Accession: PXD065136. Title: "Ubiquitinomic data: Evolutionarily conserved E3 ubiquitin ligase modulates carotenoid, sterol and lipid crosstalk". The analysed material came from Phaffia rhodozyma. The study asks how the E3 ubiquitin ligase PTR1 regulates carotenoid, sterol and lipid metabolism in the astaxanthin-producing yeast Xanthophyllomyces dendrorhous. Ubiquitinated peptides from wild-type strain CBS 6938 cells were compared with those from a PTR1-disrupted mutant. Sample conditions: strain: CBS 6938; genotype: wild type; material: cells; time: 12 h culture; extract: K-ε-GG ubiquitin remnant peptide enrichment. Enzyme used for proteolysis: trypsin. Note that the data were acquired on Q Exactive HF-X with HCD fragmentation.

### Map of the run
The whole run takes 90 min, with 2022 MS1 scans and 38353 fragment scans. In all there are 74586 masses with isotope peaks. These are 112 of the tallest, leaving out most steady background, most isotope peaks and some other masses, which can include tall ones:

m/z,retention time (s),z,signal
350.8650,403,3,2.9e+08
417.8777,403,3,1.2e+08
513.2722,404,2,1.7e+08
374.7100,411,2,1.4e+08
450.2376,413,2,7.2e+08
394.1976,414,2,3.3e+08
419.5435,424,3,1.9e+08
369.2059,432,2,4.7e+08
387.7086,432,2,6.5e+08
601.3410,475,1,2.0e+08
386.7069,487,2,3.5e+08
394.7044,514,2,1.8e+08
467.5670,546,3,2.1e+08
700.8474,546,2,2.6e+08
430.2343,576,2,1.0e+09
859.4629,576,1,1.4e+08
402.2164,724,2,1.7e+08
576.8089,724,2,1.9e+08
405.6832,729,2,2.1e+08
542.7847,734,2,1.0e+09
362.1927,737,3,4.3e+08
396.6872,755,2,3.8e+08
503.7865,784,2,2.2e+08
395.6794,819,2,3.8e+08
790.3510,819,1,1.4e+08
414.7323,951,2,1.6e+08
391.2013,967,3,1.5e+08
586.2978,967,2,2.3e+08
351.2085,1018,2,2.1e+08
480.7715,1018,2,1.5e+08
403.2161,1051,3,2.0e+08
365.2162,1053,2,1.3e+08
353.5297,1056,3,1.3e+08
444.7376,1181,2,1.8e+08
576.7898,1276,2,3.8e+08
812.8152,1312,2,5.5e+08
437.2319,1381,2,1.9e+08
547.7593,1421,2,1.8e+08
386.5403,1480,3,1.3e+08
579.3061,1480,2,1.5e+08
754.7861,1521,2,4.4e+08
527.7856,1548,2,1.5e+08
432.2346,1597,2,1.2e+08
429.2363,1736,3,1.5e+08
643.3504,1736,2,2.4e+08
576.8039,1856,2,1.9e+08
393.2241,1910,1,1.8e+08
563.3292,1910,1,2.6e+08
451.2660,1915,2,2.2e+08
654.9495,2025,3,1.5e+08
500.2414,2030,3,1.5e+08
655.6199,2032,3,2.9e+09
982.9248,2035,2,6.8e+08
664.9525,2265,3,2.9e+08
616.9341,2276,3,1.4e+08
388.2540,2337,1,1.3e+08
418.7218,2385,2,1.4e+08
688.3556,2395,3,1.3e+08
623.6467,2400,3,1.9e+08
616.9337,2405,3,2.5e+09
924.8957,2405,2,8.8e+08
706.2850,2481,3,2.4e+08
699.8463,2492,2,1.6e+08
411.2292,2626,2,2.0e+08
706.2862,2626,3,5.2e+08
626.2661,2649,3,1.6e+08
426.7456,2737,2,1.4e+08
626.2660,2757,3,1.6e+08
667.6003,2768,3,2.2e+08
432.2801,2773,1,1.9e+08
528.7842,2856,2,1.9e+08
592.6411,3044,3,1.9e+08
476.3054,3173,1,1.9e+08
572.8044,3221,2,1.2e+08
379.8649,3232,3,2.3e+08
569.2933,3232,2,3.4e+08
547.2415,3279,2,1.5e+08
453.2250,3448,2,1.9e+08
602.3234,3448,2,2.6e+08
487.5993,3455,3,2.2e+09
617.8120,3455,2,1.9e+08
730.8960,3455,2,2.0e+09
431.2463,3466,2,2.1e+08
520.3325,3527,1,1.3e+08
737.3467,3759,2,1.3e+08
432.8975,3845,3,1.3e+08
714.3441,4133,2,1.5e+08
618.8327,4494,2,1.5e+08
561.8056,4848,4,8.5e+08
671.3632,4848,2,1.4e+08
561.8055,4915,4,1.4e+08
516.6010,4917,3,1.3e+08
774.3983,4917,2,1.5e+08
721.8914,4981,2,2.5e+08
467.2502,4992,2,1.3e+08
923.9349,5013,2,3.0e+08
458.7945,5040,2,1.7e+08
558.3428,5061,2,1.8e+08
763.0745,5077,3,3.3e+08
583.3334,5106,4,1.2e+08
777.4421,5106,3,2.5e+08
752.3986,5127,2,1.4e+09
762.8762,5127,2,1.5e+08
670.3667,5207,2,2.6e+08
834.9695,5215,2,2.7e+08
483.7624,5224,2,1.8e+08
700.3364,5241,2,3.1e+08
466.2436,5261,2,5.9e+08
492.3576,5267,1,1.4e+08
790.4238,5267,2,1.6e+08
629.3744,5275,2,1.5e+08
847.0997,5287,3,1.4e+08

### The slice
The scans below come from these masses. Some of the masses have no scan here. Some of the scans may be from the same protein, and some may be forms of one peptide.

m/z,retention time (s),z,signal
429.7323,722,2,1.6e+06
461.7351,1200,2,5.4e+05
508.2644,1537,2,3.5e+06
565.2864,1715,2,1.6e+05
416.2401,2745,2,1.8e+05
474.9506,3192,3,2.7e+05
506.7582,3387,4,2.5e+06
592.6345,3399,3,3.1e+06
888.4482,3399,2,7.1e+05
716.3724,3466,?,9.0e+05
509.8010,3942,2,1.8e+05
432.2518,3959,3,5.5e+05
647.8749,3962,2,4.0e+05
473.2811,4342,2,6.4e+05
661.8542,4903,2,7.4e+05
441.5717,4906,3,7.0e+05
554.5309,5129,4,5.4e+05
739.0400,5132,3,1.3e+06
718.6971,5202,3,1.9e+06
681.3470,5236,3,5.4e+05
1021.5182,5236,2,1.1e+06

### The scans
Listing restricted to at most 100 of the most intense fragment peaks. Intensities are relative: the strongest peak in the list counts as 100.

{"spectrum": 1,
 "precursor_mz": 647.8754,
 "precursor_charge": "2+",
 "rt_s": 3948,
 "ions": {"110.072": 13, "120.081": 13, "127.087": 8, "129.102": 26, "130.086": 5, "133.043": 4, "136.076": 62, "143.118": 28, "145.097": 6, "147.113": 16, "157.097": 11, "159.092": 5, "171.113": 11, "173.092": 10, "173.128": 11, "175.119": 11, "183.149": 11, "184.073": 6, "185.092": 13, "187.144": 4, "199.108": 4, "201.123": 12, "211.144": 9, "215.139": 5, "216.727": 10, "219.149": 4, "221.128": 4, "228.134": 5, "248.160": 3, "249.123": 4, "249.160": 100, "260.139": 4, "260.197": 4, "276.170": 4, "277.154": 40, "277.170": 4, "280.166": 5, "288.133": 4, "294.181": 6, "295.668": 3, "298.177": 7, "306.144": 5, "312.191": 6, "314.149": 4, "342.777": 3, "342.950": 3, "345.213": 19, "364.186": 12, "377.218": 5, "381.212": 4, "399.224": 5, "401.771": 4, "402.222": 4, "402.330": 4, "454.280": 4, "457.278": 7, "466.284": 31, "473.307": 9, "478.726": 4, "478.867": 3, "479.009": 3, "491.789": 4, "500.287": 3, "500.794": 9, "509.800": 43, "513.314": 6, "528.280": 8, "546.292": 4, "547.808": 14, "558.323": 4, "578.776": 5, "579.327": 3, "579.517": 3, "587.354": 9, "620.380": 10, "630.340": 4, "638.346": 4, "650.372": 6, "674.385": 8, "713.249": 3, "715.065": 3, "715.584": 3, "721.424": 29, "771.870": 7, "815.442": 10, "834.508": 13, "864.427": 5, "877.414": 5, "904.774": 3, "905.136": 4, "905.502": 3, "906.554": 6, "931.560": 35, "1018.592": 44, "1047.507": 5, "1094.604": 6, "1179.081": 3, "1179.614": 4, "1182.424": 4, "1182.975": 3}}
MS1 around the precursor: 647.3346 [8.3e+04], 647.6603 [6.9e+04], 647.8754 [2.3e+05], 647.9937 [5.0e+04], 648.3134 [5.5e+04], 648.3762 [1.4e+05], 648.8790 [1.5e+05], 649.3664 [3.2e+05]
What each peak is: F immonium 120.081 | y1-H2O 129.102 | y1-NH3 130.086 | Y immonium 136.076 | y1 147.113 | SP-CO internal 157.097 | PT-CO internal 171.113 | IS-CO internal 173.128 | PL-CO internal 183.149 | SP internal 185.092 | LT-CO internal 187.144 | PT internal 199.108 | IS internal 201.123 | PL internal 211.144 | LT internal 215.139 | TF-CO internal 221.128 | y2 248.160 | TF internal 249.123 | a2 249.160 | FK internal 276.170 | b2 277.154 | ISP-H2O internal 280.166 | PLT-H2O internal 294.181 | ISP internal 298.177 | PLT internal 312.191 | y3 345.213 | b3 364.186 | TFK internal 377.218 | SPLT internal 399.224 | y8-H2O++ 457.278 | y8++ 466.284 | y4 473.307 | y9-H2O++ 500.794 | y9++ 509.800 | PLTFK internal 587.354 | y5 620.380 | y6 721.424 | y7 834.508 | y8 931.560 | y9 1018.592
Best hit: YISPLTFKPTK (prob. 0.99)
Protein: Methylenetetrahydrofolate dehydrogenase (Nad ) (A0A0F7SYS6, Phaffia rhodozyma)

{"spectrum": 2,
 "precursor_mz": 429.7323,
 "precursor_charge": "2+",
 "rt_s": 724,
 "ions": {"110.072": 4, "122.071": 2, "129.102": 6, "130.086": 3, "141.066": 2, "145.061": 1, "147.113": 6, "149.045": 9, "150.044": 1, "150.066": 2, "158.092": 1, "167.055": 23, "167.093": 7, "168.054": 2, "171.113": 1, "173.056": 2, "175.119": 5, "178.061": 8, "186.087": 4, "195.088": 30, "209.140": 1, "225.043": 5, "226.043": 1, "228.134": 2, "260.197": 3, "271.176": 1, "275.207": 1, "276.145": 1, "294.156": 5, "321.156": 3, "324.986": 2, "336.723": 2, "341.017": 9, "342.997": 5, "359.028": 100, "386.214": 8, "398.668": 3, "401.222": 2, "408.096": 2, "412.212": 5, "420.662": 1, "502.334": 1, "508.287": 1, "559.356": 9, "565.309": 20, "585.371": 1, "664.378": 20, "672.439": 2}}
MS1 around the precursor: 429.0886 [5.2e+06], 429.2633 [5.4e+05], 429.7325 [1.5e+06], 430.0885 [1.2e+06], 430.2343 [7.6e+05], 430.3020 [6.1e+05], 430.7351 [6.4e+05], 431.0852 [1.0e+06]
What each peak is: H immonium 110.072 | y1-NH3 158.092 | a2 167.093 | y1 175.119 | b2 195.088 | VGA internal 228.134 | b3-H2O 276.145 | b3 294.156 | y2-NH3 321.156 | y7++ 401.222 | y4 508.287 | y5 565.309 | y6 664.378
Best hit: GHVGAVYR (prob. 0.99)
Protein: Notchless-like WD40 repeat-containing protein (A0A0F7SIP1, Phaffia rhodozyma)

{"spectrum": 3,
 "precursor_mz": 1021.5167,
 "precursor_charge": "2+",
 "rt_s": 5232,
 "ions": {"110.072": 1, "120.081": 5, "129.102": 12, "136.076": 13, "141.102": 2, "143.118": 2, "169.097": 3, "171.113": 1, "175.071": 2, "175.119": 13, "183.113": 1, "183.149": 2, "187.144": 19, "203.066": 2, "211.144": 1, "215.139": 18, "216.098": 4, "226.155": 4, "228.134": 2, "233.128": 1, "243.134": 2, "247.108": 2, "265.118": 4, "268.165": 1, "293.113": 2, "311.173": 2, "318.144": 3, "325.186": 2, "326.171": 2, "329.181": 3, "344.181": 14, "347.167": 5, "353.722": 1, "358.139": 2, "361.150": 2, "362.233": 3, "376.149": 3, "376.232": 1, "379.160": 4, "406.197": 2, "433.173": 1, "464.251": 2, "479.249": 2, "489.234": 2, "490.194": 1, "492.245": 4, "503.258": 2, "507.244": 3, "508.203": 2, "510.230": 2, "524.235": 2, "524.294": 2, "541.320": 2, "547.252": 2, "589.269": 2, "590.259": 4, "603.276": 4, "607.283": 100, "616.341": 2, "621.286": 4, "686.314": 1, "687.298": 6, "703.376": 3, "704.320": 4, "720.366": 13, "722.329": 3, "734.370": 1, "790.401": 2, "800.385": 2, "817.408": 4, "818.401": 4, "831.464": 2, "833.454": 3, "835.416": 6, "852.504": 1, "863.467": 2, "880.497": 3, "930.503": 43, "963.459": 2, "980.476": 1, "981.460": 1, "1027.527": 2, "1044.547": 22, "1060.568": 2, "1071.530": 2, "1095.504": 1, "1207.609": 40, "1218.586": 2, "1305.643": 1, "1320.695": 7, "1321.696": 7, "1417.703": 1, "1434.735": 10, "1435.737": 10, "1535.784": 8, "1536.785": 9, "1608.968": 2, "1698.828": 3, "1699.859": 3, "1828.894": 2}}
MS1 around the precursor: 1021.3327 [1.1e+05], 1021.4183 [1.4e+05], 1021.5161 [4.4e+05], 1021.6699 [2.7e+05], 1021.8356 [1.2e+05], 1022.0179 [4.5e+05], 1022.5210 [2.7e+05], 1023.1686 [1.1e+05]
What each peak is: Y immonium 136.076 | y1 175.119 | PL-CO internal 183.149 | a2 187.144 | PL internal 211.144 | b2 215.139 | TN internal 216.098 | NI internal 228.134 | LE internal 243.134 | YT-H2O internal 247.108 | YT internal 265.118 | EY internal 293.113 | TNI-H2O internal 311.173 | PYG internal 318.144 | NPL internal 325.186 | b3-H2O 326.171 | TNI internal 329.181 | b3 344.181 | y3 347.167 | YTN-H2O internal 361.150 | YTN internal 379.160 | LEY internal 406.197 | PYGD internal 433.173 | a4 479.249 | b4-H2O 489.234 | YTNI internal 492.245 | b4 507.244 | EYTN internal 508.203 | y4 510.230 | y5-H2O 589.269 | y5-NH3 590.259 | y5 607.283 | b6-H2O 704.320 | y6 720.366 | b6 722.329 | b7-H2O 817.408 | y7 833.454 | b7 835.416 | y8 930.503 | b8-H2O 980.476 | b8-NH3 981.460 | y9-NH3 1027.527 | y9 1044.547 | b9-NH3 1095.504 | y10 1207.609 | b11-NH3 1305.643 | y11 1320.695 | y11 isotope 1321.696 | y12-NH3 1417.703 | y12 1434.735 | b12 1435.737 | y13 1535.784 | y13 isotope 1536.785
Best hit: TLEYTNIYNPLLPYGDR (prob. 0.99)
Protein: Methylenetetrahydrofolate dehydrogenase (Nad ) (A0A0F7SYS6, Phaffia rhodozyma)

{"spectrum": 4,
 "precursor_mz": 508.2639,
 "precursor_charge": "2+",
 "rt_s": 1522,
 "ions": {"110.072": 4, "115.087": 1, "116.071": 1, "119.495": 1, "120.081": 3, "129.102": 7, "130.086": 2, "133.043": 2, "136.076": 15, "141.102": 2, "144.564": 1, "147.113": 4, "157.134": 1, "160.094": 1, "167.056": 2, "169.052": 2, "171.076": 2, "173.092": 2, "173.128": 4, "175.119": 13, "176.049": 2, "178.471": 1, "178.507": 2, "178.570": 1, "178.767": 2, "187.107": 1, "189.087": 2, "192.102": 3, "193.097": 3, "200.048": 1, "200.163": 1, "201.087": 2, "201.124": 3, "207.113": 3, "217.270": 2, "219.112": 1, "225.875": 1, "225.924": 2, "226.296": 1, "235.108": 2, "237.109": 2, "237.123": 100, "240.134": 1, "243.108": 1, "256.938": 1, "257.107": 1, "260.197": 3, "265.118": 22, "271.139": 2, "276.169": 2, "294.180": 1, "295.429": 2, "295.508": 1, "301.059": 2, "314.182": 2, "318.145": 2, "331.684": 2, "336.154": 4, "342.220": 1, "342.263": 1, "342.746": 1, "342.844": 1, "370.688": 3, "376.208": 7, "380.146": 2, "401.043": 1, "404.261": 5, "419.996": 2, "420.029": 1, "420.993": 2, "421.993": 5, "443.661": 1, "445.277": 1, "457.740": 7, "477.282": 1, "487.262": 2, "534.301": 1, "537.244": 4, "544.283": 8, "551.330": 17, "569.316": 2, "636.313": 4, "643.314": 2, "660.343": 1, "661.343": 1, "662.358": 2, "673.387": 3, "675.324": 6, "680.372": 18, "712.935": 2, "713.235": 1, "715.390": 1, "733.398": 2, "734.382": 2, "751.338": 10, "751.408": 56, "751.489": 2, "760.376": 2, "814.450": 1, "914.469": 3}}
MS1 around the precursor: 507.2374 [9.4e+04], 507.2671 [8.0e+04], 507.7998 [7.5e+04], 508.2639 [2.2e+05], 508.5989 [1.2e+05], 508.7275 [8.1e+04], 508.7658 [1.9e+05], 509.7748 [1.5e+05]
What each peak is: F immonium 120.081 | Y immonium 136.076 | AE-CO internal 173.092 | y1 175.119 | AE internal 201.087 | YA-CO internal 207.113 | YA internal 235.108 | a2 237.123 | b2 265.118 | y4++ 276.169 | b3-H2O 318.145 | y5-H2O++ 331.684 | b3 336.154 | y6++ 376.208 | y3 404.261 | y7++ 457.740 | y4-NH3 534.301 | y4 551.330 | y5-H2O 662.358 | y5 680.372 | y6-H2O 733.398 | y6-NH3 734.382 | y6 751.408 | y7 914.469
Best hit: TYAEFTKR (prob. 0.99)
Protein: Methylenetetrahydrofolate dehydrogenase (Nad ) (A0A0F7SYS6, Phaffia rhodozyma)

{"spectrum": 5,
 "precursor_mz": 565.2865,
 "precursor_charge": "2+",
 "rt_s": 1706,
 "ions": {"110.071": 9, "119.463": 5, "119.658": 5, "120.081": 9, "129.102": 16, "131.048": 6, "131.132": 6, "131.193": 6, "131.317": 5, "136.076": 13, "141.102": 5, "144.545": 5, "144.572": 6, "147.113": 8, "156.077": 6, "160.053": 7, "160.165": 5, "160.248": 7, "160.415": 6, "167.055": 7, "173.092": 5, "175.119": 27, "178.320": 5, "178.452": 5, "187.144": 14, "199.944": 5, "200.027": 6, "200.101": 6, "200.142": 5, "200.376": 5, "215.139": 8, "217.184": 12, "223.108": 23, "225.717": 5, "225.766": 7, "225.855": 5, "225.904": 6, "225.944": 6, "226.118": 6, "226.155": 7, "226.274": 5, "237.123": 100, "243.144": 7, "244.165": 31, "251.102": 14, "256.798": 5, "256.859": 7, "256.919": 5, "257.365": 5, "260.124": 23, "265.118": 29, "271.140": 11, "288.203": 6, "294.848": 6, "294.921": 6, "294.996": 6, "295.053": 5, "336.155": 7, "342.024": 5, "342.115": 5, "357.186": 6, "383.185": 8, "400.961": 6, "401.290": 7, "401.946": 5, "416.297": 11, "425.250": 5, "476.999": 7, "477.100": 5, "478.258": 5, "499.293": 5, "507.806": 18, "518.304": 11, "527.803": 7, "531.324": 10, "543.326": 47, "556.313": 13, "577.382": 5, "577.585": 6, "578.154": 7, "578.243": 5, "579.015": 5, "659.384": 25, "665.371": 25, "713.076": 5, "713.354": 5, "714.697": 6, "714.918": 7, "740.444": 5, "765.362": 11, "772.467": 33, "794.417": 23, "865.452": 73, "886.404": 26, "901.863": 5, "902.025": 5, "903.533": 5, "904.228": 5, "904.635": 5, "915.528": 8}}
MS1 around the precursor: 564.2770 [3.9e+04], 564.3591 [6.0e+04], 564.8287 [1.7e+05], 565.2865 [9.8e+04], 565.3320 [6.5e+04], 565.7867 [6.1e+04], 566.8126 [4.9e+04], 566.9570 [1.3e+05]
Compared with scan 4, this peptide measures about 114.05 Da heavier. The peaks in common include scan 4's b2, b3 and y1. Moved by the same mass: that scan's y3 to 518.304, y4 to 665.371, y5 to 794.417, y6 to 865.452.
What each peak is: F immonium 120.081 | Y immonium 136.076 | y1 175.119 | a2 237.123 | b2 265.118 | b3 336.155 | y3 518.304 | y4 665.371 | y5 794.417 | y6 865.452
Best hit: TYAEFTK[GG]R (prob. 0.99)
Protein: Methylenetetrahydrofolate dehydrogenase (Nad ) (A0A0F7SYS6, Phaffia rhodozyma)

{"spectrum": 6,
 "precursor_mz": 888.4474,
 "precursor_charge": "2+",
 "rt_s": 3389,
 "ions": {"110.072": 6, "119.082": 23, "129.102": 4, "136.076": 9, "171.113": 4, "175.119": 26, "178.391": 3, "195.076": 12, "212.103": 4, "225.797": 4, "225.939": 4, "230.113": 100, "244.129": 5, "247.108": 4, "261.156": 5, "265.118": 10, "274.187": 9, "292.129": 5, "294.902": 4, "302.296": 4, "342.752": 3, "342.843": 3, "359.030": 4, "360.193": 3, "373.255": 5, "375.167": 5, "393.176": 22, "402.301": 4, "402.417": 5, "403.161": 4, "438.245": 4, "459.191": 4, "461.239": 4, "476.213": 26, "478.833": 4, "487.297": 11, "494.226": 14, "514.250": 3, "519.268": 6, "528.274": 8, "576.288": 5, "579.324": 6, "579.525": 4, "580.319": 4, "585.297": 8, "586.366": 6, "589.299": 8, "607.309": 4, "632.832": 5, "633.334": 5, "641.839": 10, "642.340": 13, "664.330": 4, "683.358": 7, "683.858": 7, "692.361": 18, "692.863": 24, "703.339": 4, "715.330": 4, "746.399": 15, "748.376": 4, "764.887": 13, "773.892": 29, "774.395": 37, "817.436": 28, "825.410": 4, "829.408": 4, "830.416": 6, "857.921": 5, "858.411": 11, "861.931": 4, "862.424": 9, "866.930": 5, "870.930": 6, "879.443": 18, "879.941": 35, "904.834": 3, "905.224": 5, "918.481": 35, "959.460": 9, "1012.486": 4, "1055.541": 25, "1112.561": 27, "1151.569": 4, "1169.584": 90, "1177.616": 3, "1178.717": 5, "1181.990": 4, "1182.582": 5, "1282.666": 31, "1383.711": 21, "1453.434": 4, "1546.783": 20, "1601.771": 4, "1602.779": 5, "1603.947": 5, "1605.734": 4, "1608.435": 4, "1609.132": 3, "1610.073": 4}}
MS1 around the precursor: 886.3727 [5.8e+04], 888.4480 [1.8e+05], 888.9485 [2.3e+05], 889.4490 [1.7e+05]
What each peak is: H immonium 110.072 | Y immonium 136.076 | LG internal 171.113 | y1 175.119 | b2-H2O 212.103 | b2 230.113 | YT-H2O internal 247.108 | YT internal 265.118 | y2 274.187 | QY internal 292.129 | y3 373.255 | b3-H2O 375.167 | b3 393.176 | b4-H2O 476.213 | y4 487.297 | b4 494.226 | y9-H2O++ 519.268 | y9++ 528.274 | y11-H2O++ 576.288 | y11++ 585.297 | y5 586.366 | b5-H2O 589.299 | b5 607.309 | y12-H2O++ 632.832 | y12-H2O++ isotope 633.334 | y12++ 641.839 | y12++ isotope 642.340 | b6 664.330 | y13-H2O++ 683.358 | y13-H2O++ isotope 683.858 | y13++ 692.361 | y13++ isotope 692.863 | b7-H2O 703.339 | y6 746.399 | y14-H2O++ 764.887 | y14++ 773.892 | y14++ isotope 774.395 | y7 817.436 | y15-NH3++ 829.408 | a8 830.416 | b8 858.411 | precursor-H2O++ 879.443 | precursor-H2O++ isotope 879.941 | y8 918.481 | b9 959.460 | b10-H2O 1012.486 | y9 1055.541 | y10 1112.561 | y11-H2O 1151.569 | y11 1169.584 | y12 1282.666 | y13 1383.711 | y14 1546.783 | b15 1601.771 | b15 isotope 1602.779
Best hit: TQYTLGGHTAC[Carbamidomethyl]VNVVR (prob. 0.99)
Protein: Notchless-like WD40 repeat-containing protein (A0A0F7SIP1, Phaffia rhodozyma)

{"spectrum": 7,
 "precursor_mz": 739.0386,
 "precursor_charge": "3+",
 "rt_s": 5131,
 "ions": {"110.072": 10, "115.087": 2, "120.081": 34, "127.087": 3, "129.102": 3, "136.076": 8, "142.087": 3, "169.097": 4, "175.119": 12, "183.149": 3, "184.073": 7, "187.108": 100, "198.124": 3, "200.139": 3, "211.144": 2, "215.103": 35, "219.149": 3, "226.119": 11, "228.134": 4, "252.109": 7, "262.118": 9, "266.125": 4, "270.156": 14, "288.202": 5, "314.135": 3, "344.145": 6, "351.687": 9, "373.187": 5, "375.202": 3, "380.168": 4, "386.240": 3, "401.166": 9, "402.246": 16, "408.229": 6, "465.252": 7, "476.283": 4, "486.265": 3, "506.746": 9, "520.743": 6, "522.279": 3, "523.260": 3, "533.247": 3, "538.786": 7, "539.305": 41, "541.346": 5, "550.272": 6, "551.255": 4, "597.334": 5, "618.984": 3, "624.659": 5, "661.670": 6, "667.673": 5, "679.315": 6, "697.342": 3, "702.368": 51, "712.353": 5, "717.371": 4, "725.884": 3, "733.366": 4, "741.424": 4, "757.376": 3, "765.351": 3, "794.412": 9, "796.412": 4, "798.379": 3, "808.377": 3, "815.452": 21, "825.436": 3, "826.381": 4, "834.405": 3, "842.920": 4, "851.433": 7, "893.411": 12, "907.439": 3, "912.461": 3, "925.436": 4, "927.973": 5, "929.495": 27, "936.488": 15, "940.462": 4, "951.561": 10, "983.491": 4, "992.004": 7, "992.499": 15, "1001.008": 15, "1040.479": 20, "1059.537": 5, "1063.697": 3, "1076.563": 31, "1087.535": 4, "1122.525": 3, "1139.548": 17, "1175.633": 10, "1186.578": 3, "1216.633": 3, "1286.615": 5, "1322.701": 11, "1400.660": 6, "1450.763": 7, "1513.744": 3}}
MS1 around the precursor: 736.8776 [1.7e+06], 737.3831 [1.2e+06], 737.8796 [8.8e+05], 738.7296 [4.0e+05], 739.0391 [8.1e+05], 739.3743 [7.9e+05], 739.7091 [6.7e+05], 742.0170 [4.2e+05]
What each peak is: H immonium 110.072 | F immonium 120.081 | Y immonium 136.076 | y1 175.119 | a2 187.108 | LN-CO internal 200.139 | b2 215.103 | LN internal 228.134 | NH internal 252.109 | FN internal 262.118 | HQ internal 266.125 | y4++ 270.156 | y2 288.202 | b3 344.145 | y5++ 351.687 | QFV internal 375.202 | NHQ internal 380.168 | b4 401.166 | y3 402.246 | y6++ 408.229 | y7++ 465.252 | b9++ 520.743 | y4-NH3 522.279 | y8++ 538.786 | y4 539.305 | y15+++ 624.659 | y16+++ 667.673 | y5 702.368 | y11-NH3++ 717.371 | y11++ 725.884 | precursor-NH3+++ 733.366 | b13++ 757.376 | b7 765.351 | y12++ 794.412 | y6 815.452 | y13-NH3++ 842.920 | y13++ 851.433 | b8 893.411 | b15++ 907.439 | y7-NH3 912.461 | y15-NH3++ 927.973 | y7 929.495 | y15++ 936.488 | y16-H2O++ 992.004 | y16-NH3++ 992.499 | y16++ 1001.008 | b9 1040.479 | y8-NH3 1059.537 | y8 1076.563 | b10-NH3 1122.525 | b10 1139.548 | y9 1175.633 | b11 1286.615 | y10 1322.701 | b12 1400.660 | y11 1450.763 | b13 1513.744
Best hit: DVEGLNHQFVFNLYHNIR (prob. 0.99)
Protein: Methylenetetrahydrofolate dehydrogenase (Nad ) (A0A0F7SYS6, Phaffia rhodozyma)

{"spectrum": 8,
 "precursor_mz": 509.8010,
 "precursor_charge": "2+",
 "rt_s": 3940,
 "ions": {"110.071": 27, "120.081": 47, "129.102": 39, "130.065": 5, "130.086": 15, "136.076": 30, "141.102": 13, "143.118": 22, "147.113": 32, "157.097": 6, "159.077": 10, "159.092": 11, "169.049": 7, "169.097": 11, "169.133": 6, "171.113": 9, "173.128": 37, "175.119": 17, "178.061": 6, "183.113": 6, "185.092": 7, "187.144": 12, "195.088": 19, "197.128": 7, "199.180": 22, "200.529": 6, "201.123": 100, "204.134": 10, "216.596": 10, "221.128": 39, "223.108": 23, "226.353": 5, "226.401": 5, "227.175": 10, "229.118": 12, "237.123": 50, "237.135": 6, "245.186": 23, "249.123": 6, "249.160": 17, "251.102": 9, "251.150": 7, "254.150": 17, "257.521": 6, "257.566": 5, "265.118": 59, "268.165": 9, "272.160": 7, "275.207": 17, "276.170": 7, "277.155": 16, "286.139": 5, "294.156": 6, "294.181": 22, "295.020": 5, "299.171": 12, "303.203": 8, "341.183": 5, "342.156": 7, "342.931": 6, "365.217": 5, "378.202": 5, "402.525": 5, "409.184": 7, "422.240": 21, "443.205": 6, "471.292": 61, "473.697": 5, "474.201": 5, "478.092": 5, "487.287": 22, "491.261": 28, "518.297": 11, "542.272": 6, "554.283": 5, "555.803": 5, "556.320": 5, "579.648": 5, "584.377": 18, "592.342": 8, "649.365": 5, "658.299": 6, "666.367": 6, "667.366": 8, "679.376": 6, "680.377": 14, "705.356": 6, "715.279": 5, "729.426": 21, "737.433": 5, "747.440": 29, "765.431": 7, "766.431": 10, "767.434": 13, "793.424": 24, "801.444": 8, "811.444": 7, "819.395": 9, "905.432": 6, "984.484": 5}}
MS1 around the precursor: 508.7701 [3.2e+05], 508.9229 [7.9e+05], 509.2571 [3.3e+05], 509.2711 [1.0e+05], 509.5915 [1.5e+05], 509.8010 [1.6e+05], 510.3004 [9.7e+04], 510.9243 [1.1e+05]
What each peak is: y1-H2O 129.102 | y1-NH3 130.086 | Y immonium 136.076 | y1 147.113 | b2 159.077 | y2 204.134 | b3-H2O 254.150 | b3 272.160 | y3 303.203 | y5 471.292 | y6 584.377 | y7 747.440
Best hit: ASIYIPAVGK (prob. 0.99)
Protein: Methylenetetrahydrofolate dehydrogenase (Nad ) (A0A0F7SYS6, Phaffia rhodozyma)
Likely also present: TFGHVDTSSGLGAFK/3 at m/z 508.59, with b2 249.123 | y2 294.181 | y3 365.217 | y4 422.240 | b4 443.205 | b5 542.272 | y6 592.342 | y7 679.376

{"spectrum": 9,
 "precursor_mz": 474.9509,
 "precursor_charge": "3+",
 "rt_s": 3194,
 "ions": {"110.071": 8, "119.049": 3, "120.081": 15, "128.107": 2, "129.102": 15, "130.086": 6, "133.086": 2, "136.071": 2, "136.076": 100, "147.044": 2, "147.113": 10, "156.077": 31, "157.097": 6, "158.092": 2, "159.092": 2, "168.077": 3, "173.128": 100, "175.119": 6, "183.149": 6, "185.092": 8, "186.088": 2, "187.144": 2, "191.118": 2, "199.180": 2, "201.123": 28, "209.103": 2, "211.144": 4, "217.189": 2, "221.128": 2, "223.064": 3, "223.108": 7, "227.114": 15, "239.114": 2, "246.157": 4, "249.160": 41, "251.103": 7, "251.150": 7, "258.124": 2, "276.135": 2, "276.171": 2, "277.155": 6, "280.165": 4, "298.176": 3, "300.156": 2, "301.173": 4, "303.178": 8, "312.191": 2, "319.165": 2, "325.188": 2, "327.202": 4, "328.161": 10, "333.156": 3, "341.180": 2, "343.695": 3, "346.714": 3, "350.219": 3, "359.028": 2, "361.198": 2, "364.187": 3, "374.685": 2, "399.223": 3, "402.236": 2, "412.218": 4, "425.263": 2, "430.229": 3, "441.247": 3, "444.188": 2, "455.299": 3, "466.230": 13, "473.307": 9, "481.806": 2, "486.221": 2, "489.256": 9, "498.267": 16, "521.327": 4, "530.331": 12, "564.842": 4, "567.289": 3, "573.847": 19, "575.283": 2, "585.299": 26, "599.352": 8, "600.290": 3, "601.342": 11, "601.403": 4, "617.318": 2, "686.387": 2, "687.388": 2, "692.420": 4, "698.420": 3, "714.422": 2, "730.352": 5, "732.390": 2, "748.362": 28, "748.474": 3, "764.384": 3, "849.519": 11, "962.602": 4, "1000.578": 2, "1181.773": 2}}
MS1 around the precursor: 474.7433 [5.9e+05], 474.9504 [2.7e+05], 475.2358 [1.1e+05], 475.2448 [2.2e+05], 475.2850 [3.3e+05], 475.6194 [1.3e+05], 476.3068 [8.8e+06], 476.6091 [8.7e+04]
Compared with scan 1, this peptide measures about 128.09 Da heavier. Recurring here: scan 1's b2, b3 and y1. Shifted by that mass: scan 1's y3 to 473.307 (y4 here), y4 to 601.403 (y5 here), y5 to 748.474 (y6 here), y6 to 849.519 (y7 here), y7 to 962.602 (y8 here).
What each peak is: F immonium 120.081 | y1-H2O 129.102 | y1-NH3 130.086 | Y immonium 136.076 | y1 147.113 | a2 249.160 | b2 277.155 | ISP-H2O internal 280.165 | ISP internal 298.176 | PLT internal 312.191 | KPT internal 327.202 | b3 364.187 | SPLT internal 399.223 | y7++ 425.263 | y4-H2O 455.299 | y4 473.307 | y8++ 481.806 | y9-H2O++ 521.327 | y9++ 530.331 | y10-H2O++ 564.842 | y10++ 573.847 | y5 601.403 | y6 748.474 | y7 849.519 | y8 962.602
Best hit: YISPLTFKPTKK (prob. 0.99)
Protein: Methylenetetrahydrofolate dehydrogenase (Nad ) (A0A0F7SYS6, Phaffia rhodozyma)

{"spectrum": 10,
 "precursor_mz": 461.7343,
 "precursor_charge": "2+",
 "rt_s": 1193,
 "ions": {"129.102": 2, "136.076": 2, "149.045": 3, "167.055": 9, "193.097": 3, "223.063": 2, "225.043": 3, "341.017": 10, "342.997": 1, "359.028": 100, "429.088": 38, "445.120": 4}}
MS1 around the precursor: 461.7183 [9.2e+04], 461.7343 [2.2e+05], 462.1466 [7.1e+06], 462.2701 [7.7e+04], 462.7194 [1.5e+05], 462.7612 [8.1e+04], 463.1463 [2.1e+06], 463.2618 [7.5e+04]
What each peak is: y1-H2O 129.102 | Y immonium 136.076 | a2 193.097
Best hit: GYQEINAK (prob. 0.60) / something unlisted (prob. 0.40)
Protein: Methylenetetrahydrofolate dehydrogenase (Nad ) (A0A0F7SYS6, Phaffia rhodozyma), if the peptide is right

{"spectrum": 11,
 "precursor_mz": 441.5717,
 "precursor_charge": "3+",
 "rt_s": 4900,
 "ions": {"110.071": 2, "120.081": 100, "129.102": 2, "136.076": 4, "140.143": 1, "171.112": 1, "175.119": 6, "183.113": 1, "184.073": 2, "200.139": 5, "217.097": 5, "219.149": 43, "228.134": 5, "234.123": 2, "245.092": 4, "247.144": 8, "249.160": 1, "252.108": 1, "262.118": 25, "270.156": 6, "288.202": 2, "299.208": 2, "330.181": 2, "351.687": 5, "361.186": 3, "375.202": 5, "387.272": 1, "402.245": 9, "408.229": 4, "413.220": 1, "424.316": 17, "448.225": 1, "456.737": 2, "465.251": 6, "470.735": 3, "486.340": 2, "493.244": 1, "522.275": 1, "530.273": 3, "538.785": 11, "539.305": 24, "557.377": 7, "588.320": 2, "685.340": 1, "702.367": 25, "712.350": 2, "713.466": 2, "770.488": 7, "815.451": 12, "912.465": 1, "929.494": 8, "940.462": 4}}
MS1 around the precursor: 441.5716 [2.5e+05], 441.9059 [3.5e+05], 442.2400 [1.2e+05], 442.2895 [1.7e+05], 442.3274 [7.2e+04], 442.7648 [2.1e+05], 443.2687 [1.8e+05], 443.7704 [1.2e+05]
Against scan 7, this peptide measures about 892.40 Da lighter. The peaks in common include that scan's y4++, y5, y5++, y6, y6++, y7, y7++ and y8++. Shifted by that mass: that scan's b10 to 247.144 (b2 here).
What each peak is: H immonium 110.071 | F immonium 120.081 | Y immonium 136.076 | y1 175.119 | NL-CO internal 200.139 | a2 219.149 | NL internal 228.134 | FN-CO internal 234.123 | b2 247.144 | HN internal 252.108 | FN internal 262.118 | y4++ 270.156 | y2 288.202 | y5++ 351.687 | VFN internal 361.186 | FNL internal 375.202 | y3 402.245 | y6++ 408.229 | y7-NH3++ 456.737 | y7++ 465.251 | y4-NH3 522.275 | y8-NH3++ 530.273 | y8++ 538.785 | y4 539.305 | y9++ 588.320 | y5-NH3 685.340 | y5 702.367 | y6 815.451 | y7-NH3 912.465 | y7 929.494
Best hit: FVFNLYHNIR (prob. 0.99)
Protein: Methylenetetrahydrofolate dehydrogenase (Nad ) (A0A0F7SYS6, Phaffia rhodozyma)

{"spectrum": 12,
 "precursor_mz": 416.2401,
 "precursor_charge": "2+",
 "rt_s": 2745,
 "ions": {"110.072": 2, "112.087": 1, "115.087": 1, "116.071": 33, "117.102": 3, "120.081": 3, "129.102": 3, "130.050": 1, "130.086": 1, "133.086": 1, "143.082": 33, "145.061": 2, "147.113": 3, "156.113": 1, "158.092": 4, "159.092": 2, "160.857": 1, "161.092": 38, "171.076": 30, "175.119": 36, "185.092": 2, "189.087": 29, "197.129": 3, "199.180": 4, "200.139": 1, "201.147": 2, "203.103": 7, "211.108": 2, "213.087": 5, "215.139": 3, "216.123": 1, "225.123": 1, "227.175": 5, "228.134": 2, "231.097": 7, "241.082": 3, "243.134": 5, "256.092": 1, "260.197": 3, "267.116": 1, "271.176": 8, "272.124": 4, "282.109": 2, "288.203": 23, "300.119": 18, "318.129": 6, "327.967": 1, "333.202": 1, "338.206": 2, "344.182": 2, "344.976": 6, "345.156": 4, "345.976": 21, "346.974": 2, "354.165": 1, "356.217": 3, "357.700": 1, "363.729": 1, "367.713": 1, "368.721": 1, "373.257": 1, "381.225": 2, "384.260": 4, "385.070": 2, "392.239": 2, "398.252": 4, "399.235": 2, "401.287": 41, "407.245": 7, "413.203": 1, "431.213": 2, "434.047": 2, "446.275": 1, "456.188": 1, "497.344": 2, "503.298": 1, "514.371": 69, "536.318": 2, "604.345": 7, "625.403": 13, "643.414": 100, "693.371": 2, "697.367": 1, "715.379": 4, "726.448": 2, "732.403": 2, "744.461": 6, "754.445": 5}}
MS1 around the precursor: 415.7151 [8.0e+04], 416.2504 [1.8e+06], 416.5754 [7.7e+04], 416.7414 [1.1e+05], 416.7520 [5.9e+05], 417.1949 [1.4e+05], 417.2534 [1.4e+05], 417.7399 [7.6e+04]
What each peak is: y1-H2O 129.102 | y1-NH3 130.086 | y1 147.113 | W immonium 159.092 | a2 200.139 | b2-NH3 211.108 | b2 228.134 | y2 260.197 | y6-H2O++ 357.700 | y3 446.275 | y4 503.298 | y5 604.345 | y6-NH3 715.379 | y6 732.403
Best hit: VQTGWLK (prob. 0.90)
Protein: Methylenetetrahydrofolate dehydrogenase (Nad ) (A0A0F7SYS6, Phaffia rhodozyma)

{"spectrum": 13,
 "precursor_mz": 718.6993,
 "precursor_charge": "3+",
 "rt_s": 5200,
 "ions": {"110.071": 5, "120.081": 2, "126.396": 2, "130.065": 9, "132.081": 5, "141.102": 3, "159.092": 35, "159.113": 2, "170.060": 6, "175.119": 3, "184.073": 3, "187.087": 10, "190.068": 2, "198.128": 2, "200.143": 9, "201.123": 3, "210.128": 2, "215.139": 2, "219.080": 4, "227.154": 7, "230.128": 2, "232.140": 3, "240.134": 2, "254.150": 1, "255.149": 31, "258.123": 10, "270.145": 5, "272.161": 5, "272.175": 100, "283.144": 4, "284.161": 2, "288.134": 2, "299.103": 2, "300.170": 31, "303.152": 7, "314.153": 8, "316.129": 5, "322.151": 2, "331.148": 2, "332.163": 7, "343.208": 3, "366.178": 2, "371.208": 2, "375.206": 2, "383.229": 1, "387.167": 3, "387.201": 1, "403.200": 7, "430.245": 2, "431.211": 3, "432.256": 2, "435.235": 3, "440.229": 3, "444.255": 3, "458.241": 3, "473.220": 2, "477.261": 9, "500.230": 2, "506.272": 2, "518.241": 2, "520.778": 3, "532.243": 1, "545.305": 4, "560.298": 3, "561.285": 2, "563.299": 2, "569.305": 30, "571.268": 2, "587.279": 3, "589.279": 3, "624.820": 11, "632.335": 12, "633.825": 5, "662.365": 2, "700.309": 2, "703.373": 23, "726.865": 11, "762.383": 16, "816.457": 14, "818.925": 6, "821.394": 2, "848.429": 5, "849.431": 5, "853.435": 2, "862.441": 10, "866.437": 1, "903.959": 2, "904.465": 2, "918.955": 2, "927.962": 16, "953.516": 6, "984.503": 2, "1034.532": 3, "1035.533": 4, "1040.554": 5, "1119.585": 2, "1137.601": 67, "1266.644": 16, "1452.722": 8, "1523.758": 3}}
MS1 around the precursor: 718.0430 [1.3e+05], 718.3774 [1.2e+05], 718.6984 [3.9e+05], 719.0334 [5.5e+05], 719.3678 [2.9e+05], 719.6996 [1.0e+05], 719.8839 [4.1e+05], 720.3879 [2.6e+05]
What each peak is: H immonium 110.071 | W immonium 159.092 | y1 175.119 | SL internal 201.123 | MS internal 219.080 | AW-CO internal 230.128 | SLA-H2O internal 254.150 | AW internal 258.123 | TAP internal 270.145 | SLA internal 272.161 | WE-CO internal 288.134 | b2 300.170 | IMS-H2O internal 314.153 | WE internal 316.129 | PSH internal 322.151 | IMS internal 332.163 | y3 343.208 | LAW internal 371.208 | AWE internal 387.167 | MSLA internal 403.200 | b3 431.211 | PSHL internal 435.235 | y4 444.255 | SLAW internal 458.241 | y9++ 477.261 | b4-H2O 500.230 | PSHLA internal 506.272 | b4 518.241 | y10++ 520.778 | y5 545.305 | y11-H2O++ 560.298 | y11++ 569.305 | y12-H2O++ 624.820 | y6 632.335 | y12++ 633.825 | y7 703.373 | y13++ 726.865 | y14++ 762.383 | y8 816.457 | y15++ 818.925 | y16-H2O++ 853.435 | y16++ 862.441 | y17-H2O++ 918.955 | y17++ 927.962 | y9 953.516 | y18++ 984.503 | y10 1040.554 | y11-H2O 1119.585 | y11 1137.601 | y12 1266.644 | y13 1452.722 | y14 1523.758
Best hit: WIMSLAWEPSHLASTTAPR (prob. 0.99)
Protein: Notchless-like WD40 repeat-containing protein (A0A0F7SIP1, Phaffia rhodozyma)

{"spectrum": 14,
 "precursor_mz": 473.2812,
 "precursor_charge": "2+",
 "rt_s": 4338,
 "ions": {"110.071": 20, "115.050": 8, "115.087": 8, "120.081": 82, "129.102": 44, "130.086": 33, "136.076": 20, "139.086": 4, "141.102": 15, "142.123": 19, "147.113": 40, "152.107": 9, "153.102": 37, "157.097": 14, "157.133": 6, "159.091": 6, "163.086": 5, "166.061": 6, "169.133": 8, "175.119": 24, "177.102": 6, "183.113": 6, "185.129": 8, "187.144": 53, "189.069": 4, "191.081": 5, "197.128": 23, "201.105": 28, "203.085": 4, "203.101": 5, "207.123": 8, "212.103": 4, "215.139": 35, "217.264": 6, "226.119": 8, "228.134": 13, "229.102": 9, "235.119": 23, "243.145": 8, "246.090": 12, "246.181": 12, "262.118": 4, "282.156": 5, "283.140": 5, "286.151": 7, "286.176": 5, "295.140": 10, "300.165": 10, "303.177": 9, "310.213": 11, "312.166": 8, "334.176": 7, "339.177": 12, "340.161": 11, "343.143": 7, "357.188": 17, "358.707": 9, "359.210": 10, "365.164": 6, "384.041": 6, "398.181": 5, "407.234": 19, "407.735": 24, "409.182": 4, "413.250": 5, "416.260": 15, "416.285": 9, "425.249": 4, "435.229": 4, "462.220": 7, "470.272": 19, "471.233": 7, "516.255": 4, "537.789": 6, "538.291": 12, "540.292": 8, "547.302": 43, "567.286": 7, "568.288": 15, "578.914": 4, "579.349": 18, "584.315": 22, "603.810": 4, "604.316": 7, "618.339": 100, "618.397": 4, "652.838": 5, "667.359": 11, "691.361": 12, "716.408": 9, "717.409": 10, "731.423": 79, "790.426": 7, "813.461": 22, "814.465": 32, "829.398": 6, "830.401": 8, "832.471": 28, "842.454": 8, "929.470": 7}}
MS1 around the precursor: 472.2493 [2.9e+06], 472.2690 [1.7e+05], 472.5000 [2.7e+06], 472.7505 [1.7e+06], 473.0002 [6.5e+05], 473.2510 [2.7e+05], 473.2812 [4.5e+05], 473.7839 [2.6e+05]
What each peak is: y1 175.119 | a2 187.144 | b2-H2O 197.128 | b2 215.139 | y2-NH3 286.151 | TIA internal 286.176 | y2 303.177 | b3-H2O 310.213 | y7-H2O++ 407.735 | y3 416.260 | y4 547.302 | y5 618.339 | y6 731.423 | y7-H2O 814.465 | y7 832.471
Best hit: LTIAMLQR (prob. 0.99)
Protein: Methylenetetrahydrofolate dehydrogenase (Nad ) (A0A0F7SYS6, Phaffia rhodozyma)

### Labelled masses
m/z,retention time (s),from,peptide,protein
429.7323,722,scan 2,GHVGAVYR,Notchless-like WD40 repeat-containing protein (A0A0F7SIP1)
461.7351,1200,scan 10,GYQEINAK (uncertain),"Methylenetetrahydrofolate dehydrogenase (Nad ) (A0A0F7SYS6), if the peptide is right"
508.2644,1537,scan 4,TYAEFTKR,Methylenetetrahydrofolate dehydrogenase (Nad ) (A0A0F7SYS6)
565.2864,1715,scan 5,TYAEFTK[GG]R,Methylenetetrahydrofolate dehydrogenase (Nad ) (A0A0F7SYS6)
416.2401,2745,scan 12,VQTGWLK,Methylenetetrahydrofolate dehydrogenase (Nad ) (A0A0F7SYS6)
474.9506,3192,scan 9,YISPLTFKPTKK,Methylenetetrahydrofolate dehydrogenase (Nad ) (A0A0F7SYS6)
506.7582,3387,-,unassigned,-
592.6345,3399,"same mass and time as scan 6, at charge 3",TQYTLGGHTAC[Carbamidomethyl]VNVVR,Notchless-like WD40 repeat-containing protein (A0A0F7SIP1)
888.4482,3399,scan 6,TQYTLGGHTAC[Carbamidomethyl]VNVVR,Notchless-like WD40 repeat-containing protein (A0A0F7SIP1)
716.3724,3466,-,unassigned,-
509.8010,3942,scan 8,ASIYIPAVGK,Methylenetetrahydrofolate dehydrogenase (Nad ) (A0A0F7SYS6)
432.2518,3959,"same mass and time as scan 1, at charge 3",YISPLTFKPTK,Methylenetetrahydrofolate dehydrogenase (Nad ) (A0A0F7SYS6)
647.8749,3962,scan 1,YISPLTFKPTK,Methylenetetrahydrofolate dehydrogenase (Nad ) (A0A0F7SYS6)
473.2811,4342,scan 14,LTIAMLQR,Methylenetetrahydrofolate dehydrogenase (Nad ) (A0A0F7SYS6)
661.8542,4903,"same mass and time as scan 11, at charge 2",FVFNLYHNIR,Methylenetetrahydrofolate dehydrogenase (Nad ) (A0A0F7SYS6)
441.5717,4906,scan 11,FVFNLYHNIR,Methylenetetrahydrofolate dehydrogenase (Nad ) (A0A0F7SYS6)
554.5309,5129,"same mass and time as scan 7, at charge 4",DVEGLNHQFVFNLYHNIR,Methylenetetrahydrofolate dehydrogenase (Nad ) (A0A0F7SYS6)
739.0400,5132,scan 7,DVEGLNHQFVFNLYHNIR,Methylenetetrahydrofolate dehydrogenase (Nad ) (A0A0F7SYS6)
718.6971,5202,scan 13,WIMSLAWEPSHLASTTAPR,Notchless-like WD40 repeat-containing protein (A0A0F7SIP1)
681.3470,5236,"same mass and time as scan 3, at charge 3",TLEYTNIYNPLLPYGDR,Methylenetetrahydrofolate dehydrogenase (Nad ) (A0A0F7SYS6)
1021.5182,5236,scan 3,TLEYTNIYNPLLPYGDR,Methylenetetrahydrofolate dehydrogenase (Nad ) (A0A0F7SYS6)

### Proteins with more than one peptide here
- Scans 1, 3, 4, 5, 7, 8, 9, 11, 12 and 14: 9 peptides of Methylenetetrahydrofolate dehydrogenase (Nad ) (A0A0F7SYS6, Phaffia rhodozyma). These scans cover residues 50-57, 125-154, 187-203, 301-307 and 329-346 of its 371 residues. Scan 10 may belong here too.
- Scans 2, 6 and 13: 3 peptides of Notchless-like WD40 repeat-containing protein (A0A0F7SIP1, Phaffia rhodozyma). These scans cover residues 253-271, 291-306 and 466-473 of its 537 residues.